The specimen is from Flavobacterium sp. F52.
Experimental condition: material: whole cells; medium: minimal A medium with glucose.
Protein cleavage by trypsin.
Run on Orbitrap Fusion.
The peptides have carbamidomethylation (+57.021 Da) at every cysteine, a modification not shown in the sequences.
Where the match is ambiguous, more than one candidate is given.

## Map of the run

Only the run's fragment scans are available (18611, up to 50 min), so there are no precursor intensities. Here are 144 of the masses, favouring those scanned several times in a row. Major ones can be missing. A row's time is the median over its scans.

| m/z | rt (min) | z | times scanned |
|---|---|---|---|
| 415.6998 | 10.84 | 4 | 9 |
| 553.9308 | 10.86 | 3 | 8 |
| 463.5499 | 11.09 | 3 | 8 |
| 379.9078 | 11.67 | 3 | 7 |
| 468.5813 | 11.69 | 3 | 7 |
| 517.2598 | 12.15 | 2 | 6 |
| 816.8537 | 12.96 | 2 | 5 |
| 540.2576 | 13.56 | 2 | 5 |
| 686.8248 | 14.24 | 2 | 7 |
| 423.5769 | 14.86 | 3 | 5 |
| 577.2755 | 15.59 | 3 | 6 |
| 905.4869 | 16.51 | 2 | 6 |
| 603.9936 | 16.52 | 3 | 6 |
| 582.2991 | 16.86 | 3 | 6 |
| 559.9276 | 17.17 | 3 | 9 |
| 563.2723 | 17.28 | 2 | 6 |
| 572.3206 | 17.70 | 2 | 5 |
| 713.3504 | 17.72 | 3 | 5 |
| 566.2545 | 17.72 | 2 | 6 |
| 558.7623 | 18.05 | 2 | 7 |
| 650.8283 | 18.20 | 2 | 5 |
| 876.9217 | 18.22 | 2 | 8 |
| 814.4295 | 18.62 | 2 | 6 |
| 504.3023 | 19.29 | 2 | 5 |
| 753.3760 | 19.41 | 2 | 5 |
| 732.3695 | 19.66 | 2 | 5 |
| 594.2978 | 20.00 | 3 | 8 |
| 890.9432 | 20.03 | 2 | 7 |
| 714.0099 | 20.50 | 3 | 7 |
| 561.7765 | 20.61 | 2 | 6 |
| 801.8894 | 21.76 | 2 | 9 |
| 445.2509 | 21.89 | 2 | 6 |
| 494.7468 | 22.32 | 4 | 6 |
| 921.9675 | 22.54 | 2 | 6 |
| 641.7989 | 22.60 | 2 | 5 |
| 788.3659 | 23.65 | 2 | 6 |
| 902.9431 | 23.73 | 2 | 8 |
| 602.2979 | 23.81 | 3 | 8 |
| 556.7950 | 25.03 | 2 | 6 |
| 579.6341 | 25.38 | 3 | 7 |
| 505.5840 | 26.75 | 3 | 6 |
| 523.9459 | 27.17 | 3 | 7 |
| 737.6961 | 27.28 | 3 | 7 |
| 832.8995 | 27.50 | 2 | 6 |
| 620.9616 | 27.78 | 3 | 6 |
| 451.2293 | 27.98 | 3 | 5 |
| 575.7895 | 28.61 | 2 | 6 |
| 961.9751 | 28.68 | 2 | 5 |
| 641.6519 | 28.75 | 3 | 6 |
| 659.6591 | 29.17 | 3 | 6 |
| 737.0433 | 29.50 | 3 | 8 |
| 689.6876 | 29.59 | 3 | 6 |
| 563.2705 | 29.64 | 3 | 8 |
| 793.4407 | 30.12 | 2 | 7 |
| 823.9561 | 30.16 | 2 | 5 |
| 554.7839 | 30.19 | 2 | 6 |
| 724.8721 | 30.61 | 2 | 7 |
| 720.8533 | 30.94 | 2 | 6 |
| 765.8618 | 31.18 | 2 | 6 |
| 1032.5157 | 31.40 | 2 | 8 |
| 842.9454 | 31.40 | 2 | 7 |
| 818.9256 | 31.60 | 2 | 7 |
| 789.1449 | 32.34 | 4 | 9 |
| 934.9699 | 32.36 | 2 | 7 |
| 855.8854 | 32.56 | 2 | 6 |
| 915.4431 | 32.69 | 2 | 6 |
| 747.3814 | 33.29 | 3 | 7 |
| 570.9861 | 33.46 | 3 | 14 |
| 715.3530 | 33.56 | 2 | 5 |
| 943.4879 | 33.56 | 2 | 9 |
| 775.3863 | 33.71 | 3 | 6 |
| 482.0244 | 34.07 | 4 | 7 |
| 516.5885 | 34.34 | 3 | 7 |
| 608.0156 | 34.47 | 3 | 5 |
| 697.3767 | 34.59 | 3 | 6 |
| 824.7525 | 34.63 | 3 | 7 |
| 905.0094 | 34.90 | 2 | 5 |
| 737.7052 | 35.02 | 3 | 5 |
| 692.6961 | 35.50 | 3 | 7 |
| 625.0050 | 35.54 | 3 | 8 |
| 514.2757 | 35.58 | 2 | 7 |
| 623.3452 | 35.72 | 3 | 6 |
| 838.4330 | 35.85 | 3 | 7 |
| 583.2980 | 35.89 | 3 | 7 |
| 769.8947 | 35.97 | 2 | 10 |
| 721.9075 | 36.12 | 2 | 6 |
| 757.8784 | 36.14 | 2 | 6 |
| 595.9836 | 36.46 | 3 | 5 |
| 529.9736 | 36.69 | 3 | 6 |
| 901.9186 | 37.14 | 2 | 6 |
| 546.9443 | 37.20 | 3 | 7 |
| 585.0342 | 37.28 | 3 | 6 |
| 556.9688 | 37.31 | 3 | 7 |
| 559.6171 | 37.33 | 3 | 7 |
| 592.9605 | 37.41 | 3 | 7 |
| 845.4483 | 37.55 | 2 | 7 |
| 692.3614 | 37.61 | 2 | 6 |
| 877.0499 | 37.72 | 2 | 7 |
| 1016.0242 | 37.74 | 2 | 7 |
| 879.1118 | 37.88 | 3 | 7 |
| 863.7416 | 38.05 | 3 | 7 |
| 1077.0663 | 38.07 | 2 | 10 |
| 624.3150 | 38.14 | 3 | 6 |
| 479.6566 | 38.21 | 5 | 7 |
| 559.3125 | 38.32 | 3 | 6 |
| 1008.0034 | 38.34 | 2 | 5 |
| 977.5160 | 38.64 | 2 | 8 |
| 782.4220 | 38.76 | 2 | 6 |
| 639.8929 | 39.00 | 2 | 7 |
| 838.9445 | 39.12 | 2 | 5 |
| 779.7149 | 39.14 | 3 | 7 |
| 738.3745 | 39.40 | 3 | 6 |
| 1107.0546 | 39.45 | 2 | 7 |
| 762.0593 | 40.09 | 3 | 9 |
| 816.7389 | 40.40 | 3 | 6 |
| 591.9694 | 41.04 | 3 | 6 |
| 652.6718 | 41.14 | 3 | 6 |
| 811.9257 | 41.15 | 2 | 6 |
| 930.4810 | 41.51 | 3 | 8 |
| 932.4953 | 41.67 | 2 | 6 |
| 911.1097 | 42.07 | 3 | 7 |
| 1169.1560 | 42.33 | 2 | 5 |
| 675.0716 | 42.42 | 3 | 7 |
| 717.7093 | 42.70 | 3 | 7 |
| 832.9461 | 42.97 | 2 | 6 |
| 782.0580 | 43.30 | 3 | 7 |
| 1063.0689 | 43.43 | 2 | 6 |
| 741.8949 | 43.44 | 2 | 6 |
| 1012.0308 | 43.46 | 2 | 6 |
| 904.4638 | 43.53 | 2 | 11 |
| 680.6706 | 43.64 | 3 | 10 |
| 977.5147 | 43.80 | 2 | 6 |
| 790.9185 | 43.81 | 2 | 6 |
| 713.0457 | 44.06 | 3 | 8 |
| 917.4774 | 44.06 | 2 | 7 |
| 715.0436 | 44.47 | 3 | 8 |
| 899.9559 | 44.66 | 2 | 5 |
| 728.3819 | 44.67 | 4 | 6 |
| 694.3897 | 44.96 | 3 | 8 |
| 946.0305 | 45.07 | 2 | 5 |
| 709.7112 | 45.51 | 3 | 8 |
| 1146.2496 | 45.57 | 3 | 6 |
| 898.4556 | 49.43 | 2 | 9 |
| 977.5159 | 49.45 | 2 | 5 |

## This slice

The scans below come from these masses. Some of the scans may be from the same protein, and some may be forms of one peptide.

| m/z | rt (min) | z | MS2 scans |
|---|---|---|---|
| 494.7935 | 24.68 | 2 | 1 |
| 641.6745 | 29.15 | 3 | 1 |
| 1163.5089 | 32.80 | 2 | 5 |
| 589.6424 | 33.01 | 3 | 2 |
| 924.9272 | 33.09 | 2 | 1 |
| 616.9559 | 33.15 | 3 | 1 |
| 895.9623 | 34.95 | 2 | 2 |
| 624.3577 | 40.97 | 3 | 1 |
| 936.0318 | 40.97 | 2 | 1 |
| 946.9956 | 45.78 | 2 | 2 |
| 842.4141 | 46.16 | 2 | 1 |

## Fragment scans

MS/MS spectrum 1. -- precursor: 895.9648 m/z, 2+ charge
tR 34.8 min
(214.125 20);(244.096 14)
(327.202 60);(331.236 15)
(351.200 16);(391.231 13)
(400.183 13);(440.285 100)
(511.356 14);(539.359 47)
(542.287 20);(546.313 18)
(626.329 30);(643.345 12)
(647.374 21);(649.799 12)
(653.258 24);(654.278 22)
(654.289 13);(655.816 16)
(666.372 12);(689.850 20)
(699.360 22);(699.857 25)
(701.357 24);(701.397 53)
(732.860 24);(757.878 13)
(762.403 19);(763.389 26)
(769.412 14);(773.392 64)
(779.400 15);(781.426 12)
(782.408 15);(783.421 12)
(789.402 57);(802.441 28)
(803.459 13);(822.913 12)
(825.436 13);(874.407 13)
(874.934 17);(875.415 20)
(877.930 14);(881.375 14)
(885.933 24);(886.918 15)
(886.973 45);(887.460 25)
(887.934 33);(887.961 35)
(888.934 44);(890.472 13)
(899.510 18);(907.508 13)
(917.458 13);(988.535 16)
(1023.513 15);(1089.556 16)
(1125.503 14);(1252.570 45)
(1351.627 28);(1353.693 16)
Interpreted peaks: 327.20 b3; 331.24 y3; 440.29 b4; 511.36 a5; 539.36 b5; 647.37 y7; 732.86 y14++; 762.40 y8; 769.41 b7; 789.40 y15++; 886.97 p-H2O++; 887.46 p-NH3++; 887.96 p-NH3++ M+1; 1252.57 y12; 1351.63 y13
Best candidate: NVILVDDM(ox)IDTGGTLAK
Confidence: very high, 99%

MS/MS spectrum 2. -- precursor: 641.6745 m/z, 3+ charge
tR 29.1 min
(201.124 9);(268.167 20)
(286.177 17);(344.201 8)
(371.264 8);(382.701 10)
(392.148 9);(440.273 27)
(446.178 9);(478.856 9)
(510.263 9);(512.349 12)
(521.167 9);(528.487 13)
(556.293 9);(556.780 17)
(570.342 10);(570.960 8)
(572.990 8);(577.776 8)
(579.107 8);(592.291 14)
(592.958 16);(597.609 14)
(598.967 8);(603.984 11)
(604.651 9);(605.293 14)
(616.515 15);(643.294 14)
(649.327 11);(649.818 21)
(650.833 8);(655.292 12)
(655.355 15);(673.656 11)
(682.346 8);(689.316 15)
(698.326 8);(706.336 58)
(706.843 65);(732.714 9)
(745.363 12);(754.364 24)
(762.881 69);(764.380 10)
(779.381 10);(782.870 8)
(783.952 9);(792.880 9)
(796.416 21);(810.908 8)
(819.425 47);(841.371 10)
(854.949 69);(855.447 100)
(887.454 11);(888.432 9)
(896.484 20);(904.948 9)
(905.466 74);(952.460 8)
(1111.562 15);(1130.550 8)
Interpreted peaks: 268.17 b3-H2O; 286.18 b3; 440.27 y3; 512.35 b5; 556.29 y9++; 603.98 y15+++; 649.33 y10++; 706.34 y11++; 706.84 y11++ M+1; 754.36 y12-NH3++; 762.88 y12++; 779.38 y6-NH3; 796.42 y6; 810.91 b14++; 819.43 y13++; 854.95 y14++; 855.45 y14++ M+1; 896.48 y15-H2O++; 905.47 y15++; 1111.56 y9
Best candidate: ITAIINWSEVNNQHKR
Confidence: very high, 99%

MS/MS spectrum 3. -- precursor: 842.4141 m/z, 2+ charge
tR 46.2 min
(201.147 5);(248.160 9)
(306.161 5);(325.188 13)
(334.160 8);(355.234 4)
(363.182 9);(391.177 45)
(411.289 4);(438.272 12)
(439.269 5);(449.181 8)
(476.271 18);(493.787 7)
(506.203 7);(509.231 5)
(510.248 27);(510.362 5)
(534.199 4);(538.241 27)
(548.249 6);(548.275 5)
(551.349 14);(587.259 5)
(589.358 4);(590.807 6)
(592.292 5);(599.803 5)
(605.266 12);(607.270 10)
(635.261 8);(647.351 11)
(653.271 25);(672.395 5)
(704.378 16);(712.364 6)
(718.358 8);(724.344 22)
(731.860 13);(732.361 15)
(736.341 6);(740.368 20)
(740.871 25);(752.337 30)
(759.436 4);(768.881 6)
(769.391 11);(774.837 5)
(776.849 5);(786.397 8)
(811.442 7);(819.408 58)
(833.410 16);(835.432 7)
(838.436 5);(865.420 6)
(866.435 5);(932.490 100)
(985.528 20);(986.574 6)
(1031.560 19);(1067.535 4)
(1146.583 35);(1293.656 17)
Interpreted peaks: 248.16 y2; 363.18 a3; 391.18 b3; 449.18 internal WFD; 476.27 y4; 506.20 internal GWFD; 510.25 a4; 538.24 b4; 548.25 internal WFDV; 589.36 y5; 635.26 b5-H2O; 653.27 b5; 704.38 y6; 724.34 a6; 731.86 y12-NH3++; 732.36 y12-NH3++ M+1; 740.37 y12++; 740.87 y12++ M+1; 752.34 b6; 768.88 y13++; 819.41 y7; 833.41 p-H2O++; 865.42 b7; 932.49 y8; 1031.56 y9; 1146.58 y10; 1293.66 y11
Best candidate: FGWFDVIDDIEVTK
Confidence: very high, 99%

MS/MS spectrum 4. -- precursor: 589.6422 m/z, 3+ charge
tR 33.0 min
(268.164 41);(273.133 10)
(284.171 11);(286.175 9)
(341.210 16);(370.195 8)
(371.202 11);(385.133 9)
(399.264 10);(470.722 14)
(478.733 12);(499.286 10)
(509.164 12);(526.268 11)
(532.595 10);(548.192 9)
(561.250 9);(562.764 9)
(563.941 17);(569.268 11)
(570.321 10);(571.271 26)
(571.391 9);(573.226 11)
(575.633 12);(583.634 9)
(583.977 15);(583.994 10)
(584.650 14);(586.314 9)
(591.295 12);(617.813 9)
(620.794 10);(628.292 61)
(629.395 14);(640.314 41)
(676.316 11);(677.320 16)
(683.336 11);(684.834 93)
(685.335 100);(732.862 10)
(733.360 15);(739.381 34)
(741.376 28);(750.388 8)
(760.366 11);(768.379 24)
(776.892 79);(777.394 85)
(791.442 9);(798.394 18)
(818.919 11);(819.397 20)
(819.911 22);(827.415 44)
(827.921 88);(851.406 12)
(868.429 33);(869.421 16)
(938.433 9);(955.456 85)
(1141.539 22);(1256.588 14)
Against scan 2, the neutral mass is about 156.10 Da lighter. Shared peaks include that scan's b3. Moved by the same mass, divided by the ion's charge: that scan's y3 to 284.17 (y2 here), y6 to 640.31 (y5 here), y9 to 955.46 (y8 here), y10++ to 571.27 (y9++ here), y11++ to 628.29 (y10++ here).
Interpreted peaks: 268.16 b3-H2O; 284.17 y2; 286.18 b3; 370.20 y6++; 526.27 y4; 571.27 y9++; 583.63 p-H2O+++; 628.29 y10++; 640.31 y5; 676.32 y11-NH3++; 684.83 y11++; 685.34 y11++ M+1; 732.86 y12-NH3++; 733.36 y12-NH3++ M+1; 739.38 y6; 741.38 y12++; 768.38 y13-NH3++; 776.89 y13++; 777.39 y13++ M+1; 827.42 y14++; 827.92 y14++ M+1; 868.43 y7; 938.43 y8-NH3; 955.46 y8; 1141.54 y9
Best candidate: ITAIINWSEVNNQHK
Confidence: very high, 99%

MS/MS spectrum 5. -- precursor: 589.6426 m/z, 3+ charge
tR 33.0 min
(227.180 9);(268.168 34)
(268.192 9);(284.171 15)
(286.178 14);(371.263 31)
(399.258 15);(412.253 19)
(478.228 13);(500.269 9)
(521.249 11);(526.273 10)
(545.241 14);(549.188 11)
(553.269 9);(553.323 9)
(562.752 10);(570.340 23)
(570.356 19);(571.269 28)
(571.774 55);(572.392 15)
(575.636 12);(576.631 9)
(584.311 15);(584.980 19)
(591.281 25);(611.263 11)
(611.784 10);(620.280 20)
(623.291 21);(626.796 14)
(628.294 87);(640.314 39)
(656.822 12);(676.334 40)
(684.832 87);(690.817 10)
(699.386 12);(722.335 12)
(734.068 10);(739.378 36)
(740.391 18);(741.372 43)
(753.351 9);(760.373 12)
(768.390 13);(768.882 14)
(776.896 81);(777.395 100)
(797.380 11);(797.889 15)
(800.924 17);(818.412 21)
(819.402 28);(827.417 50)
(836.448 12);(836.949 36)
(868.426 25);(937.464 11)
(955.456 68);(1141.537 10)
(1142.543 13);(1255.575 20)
The same precursor as scan 4 and at about the same time. Recurring here: that scan's y8, y9, y9++, y10++, y11++, y12++, y13++ and y14++.
Interpreted peaks: 268.17 b3-H2O; 284.17 y2; 286.18 b3; 371.26 a4; 399.26 b4; 412.25 internal AIIN; 478.23 y8++; 526.27 y4; 562.75 y9-NH3++; 571.27 y9++; 623.29 y5-NH3; 628.29 y10++; 640.31 y5; 684.83 y11++; 739.38 y6; 741.37 y12++; 768.39 y13-NH3++; 776.90 y13++; 777.40 y13++ M+1; 818.41 y14-H2O++; 827.42 y14++; 868.43 y7; 955.46 y8; 1141.54 y9; 1142.54 y9 M+1; 1255.58 y10
Best candidate: ITAIINWSEVNNQHK
Confidence: very high, 99%

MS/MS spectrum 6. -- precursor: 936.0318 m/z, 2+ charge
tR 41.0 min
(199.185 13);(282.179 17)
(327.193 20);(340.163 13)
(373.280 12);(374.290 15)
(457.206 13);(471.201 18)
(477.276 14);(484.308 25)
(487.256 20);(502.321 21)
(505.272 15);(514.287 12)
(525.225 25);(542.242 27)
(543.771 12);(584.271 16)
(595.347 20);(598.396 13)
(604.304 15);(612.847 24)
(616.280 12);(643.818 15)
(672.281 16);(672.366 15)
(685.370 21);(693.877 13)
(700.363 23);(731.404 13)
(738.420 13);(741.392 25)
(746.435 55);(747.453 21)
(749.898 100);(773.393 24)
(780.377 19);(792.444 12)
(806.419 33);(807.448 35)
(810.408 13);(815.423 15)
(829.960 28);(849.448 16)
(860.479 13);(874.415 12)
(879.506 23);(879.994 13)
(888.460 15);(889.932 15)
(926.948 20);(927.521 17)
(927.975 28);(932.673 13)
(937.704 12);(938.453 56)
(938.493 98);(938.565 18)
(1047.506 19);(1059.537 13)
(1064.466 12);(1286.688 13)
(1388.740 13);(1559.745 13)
Interpreted peaks: 282.18 b3-H2O; 373.28 y3; 484.31 b5; 487.26 internal PFEI; 502.32 y4; 685.37 b12++; 741.39 b13-NH3++; 746.44 y6; 749.90 b13++; 829.96 y14++; 860.48 y7; 879.51 y15++; 927.52 p-NH3++
Best candidate: LVSLALEERNPFEIIK
Confidence: high, 90%

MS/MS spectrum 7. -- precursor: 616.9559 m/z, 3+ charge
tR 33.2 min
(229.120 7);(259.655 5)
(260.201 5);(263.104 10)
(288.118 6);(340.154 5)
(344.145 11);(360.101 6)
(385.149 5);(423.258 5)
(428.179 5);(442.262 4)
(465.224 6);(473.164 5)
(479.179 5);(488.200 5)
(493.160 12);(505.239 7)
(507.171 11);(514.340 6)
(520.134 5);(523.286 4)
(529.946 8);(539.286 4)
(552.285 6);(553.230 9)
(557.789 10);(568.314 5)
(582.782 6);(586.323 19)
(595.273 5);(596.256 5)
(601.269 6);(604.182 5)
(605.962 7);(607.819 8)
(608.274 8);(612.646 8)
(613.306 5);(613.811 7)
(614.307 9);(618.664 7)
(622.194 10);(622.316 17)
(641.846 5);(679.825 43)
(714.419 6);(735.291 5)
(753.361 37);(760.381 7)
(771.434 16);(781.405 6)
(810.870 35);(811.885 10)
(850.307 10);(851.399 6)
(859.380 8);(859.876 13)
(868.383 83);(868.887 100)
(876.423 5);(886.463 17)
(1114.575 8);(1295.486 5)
Interpreted peaks: 229.12 b2; 260.20 y2; 263.10 internal DF; 344.15 b3; 360.10 internal DED; 423.26 y3; 507.17 internal DFDE; 557.79 y9++; 568.31 y4-H2O; 586.32 y4; 613.31 y10-H2O++; 613.81 y10-NH3++; 622.32 y10++; 679.83 y11++; 714.42 y5; 735.29 b6; 753.36 y12++; 771.43 y6; 810.87 y13++; 850.31 b7; 859.38 y14-H2O++; 859.88 y14-NH3++; 868.38 y14++; 868.89 y14++ M+1; 886.46 y7; 1114.58 y9
Best candidate: IDDFDEDLDGKYYIK
Confidence: very high, 99%

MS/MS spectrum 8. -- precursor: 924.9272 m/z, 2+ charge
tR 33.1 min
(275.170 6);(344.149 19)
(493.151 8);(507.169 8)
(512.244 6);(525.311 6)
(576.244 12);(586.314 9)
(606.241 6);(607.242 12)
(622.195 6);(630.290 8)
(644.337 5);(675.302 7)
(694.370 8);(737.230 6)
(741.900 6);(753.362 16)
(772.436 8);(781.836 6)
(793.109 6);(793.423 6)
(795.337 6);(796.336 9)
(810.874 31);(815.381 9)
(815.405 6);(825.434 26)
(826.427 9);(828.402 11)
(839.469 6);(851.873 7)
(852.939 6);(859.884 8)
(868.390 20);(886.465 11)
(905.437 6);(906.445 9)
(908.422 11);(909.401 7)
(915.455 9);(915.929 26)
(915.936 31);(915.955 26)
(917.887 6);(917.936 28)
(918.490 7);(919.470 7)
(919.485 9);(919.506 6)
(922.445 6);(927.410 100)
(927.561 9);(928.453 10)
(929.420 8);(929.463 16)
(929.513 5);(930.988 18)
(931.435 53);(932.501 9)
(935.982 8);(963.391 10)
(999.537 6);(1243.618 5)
The same neutral mass as scan 7, at another charge and at about the same time. The peaks in common include scan 7's b3, y4, y7, y12++, y13++ and y14++.
Interpreted peaks: 344.15 b3; 507.17 internal DFDE; 586.31 y4; 606.24 b5; 753.36 y12++; 795.34 b13++; 810.87 y13++; 851.87 b14++; 859.88 y14-NH3++; 868.39 y14++; 886.47 y7; 915.93 p-H2O++; 963.39 b8; 999.54 y8; 1243.62 y10
Best candidate: IDDFDEDLDGKYYIK
Confidence: very high, 99%

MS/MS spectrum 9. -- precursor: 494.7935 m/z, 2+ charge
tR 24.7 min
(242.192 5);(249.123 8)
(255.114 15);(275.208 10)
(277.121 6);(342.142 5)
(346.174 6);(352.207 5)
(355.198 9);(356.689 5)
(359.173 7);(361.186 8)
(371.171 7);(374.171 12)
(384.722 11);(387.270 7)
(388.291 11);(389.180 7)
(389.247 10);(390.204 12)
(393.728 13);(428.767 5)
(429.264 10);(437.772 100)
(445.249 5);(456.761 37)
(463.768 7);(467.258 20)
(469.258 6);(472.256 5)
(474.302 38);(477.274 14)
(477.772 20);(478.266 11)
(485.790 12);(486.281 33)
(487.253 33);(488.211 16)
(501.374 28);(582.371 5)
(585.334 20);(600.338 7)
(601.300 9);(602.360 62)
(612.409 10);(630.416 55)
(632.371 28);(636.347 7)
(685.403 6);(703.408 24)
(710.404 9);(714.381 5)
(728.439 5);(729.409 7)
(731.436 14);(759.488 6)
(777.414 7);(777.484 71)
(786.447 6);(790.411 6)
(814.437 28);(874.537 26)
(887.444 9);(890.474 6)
Interpreted peaks: 275.21 y2; 342.14 b3-NH3; 359.17 b3; 374.17 internal PFE; 388.29 y3; 389.25 y6++; 390.20 internal FEI; 428.77 y7-H2O++; 437.77 y7++; 485.79 p-H2O++; 486.28 p-NH3++; 487.25 internal PFEI; 488.21 b4; 501.37 y4; 600.34 internal PFEII; 601.30 b5; 612.41 y5-H2O; 630.42 y5; 714.38 b6; 777.48 y6; 874.54 y7
Best candidate: NPFEIIKK
Confidence: very high, 99%

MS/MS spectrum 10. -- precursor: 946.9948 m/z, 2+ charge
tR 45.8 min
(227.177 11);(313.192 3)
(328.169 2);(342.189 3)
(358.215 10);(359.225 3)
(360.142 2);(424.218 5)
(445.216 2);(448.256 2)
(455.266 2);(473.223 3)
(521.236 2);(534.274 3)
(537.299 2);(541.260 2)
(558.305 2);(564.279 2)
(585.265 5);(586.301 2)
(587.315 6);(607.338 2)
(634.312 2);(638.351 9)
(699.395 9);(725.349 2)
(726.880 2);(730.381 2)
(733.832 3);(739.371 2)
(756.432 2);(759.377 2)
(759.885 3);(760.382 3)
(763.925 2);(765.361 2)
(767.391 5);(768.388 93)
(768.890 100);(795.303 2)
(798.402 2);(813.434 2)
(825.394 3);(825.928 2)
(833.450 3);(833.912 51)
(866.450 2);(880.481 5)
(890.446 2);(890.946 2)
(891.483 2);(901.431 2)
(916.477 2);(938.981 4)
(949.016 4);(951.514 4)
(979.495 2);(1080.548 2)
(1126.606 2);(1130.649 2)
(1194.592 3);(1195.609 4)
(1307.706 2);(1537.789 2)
Interpreted peaks: 227.18 b2; 358.22 b3; 360.14 internal MPM; 424.22 y3; 455.27 b4; 473.22 internal LMPM; 537.30 y4; 585.27 internal PMLNE; 586.30 b5; 638.35 y5; 699.40 b6; 759.38 y13-H2O++; 759.89 y13-NH3++; 760.38 y13-NH3++ M+1; 767.39 y6; 768.39 y13++; 768.89 y13++ M+1; 813.43 b7; 825.39 y14-NH3++; 833.91 y14++; 880.48 y7; 890.45 y15++; 890.95 y15++ M+1; 951.51 y8; 1080.55 y9; 1126.61 b10; 1194.59 y10; 1307.71 y11
Best candidate: ILMPMLNEAIETLYNK
Confidence: very high, 99%

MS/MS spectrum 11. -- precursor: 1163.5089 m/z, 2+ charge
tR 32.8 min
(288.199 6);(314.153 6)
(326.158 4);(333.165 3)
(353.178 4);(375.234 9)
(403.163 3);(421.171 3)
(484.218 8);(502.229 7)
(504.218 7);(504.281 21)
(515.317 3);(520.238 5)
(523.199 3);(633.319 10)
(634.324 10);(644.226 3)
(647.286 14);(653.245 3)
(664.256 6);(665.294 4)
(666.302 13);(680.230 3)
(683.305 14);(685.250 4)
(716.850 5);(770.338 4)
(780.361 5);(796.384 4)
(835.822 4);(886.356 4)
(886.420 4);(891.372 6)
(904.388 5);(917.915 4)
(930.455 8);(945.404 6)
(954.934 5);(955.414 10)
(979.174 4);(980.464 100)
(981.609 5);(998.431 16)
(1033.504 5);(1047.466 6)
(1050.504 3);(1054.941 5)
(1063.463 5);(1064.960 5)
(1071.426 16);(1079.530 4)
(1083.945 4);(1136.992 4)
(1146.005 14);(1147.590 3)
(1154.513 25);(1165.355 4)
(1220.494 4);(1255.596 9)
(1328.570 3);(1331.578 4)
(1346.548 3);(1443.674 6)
Interpreted peaks: 288.20 y2; 314.15 b3-H2O; 375.23 y3; 421.17 internal TMST; 502.23 b5-H2O; 504.28 y4; 520.24 b5; 633.32 y5; 665.29 b6-H2O; 683.31 b6; 770.34 b7; 796.38 y6; 945.40 y16-H2O++; 980.46 y8; 1054.94 y18-NH3++; 1063.46 y18++; 1071.43 b10; 1154.51 p-H2O++; 1255.60 y10; 1346.55 b12
Best candidate: VTMSTYSDGEFQPSYEESIR
Confidence: very high, 99%

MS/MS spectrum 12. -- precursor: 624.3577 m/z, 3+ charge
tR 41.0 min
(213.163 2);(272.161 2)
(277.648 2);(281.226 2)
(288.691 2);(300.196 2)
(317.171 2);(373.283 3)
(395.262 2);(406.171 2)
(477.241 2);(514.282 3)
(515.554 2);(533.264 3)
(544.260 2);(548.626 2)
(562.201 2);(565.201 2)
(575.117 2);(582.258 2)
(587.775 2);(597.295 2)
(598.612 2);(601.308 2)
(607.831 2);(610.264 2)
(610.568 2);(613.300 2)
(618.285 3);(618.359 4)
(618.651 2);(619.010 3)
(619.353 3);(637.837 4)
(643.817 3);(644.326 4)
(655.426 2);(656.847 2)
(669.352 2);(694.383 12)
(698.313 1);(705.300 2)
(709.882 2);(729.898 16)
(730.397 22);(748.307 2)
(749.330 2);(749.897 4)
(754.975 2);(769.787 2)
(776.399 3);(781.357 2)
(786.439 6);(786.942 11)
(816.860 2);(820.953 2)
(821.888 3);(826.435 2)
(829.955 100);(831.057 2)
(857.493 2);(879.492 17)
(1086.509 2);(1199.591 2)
Same neutral mass as scan 6, in a different charge state and at about the same time. The peaks in common include that scan's b13++, y3, y14++ and y15++.
Interpreted peaks: 213.16 b2; 272.16 internal SLA; 300.20 b3; 373.28 y3; 395.26 b4-H2O; 618.36 p-H2O+++; 637.84 y10++; 694.38 y11++; 729.90 y12++; 730.40 y12++ M+1; 749.90 b13++; 786.44 y13++; 786.94 y13++ M+1; 820.95 y14-H2O++; 829.96 y14++; 879.49 y15++
Best candidate: LVSLALEERNPFEIIK
Confidence: high, 90%

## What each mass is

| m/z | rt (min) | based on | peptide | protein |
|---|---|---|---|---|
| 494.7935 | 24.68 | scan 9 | NPFEIIKK | DUF2805 domain containing protein (A0A444VVG5) |
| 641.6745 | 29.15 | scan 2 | ITAIINWSEVNNQHKR | GTP cyclohydrolase (A0ABY0LKU7) |
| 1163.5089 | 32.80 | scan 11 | VTMSTYSDGEFQPSYEESIR | prs |
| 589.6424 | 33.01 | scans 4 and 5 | ITAIINWSEVNNQHK | GTP cyclohydrolase (A0ABY0LKU7) |
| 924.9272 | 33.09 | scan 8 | IDDFDEDLDGKYYIK | DUF2805 domain containing protein (A0A444VVG5) |
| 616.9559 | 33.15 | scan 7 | IDDFDEDLDGKYYIK | DUF2805 domain containing protein (A0A444VVG5) |
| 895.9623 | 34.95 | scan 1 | NVILVDDM(ox)IDTGGTLAK | prs |
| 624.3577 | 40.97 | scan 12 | LVSLALEERNPFEIIK | DUF2805 domain containing protein (A0A444VVG5) |
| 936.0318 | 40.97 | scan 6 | LVSLALEERNPFEIIK | DUF2805 domain containing protein (A0A444VVG5) |
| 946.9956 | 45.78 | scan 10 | ILMPMLNEAIETLYNK | - |
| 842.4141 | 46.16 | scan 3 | FGWFDVIDDIEVTK | GTP cyclohydrolase (A0ABY0LKU7) |

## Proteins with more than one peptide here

- Scans 1 and 11: 2 peptides of ribose-phosphate diphosphokinase (prs, A0A1G5BPX1, Flavobacterium anhuiense). These scans cover residues 34-53 and 216-232 of its 313 residues.
- Scans 2, 3, 4 and 5: 3 peptides of GTP cyclohydrolase (SAMN02927916_1497, A0ABY0LKU7, Flavobacterium anhuiense). These scans cover residues 70-85 and 89-102 of its 372 residues.
- Scans 6, 7, 8, 9 and 12: 3 peptides of DUF2805 domain containing protein (NU08_3707, A0A444VVG5, Flavobacterium anhuiense). These scans cover residues 17-33 and 74-88 of its 92 residues.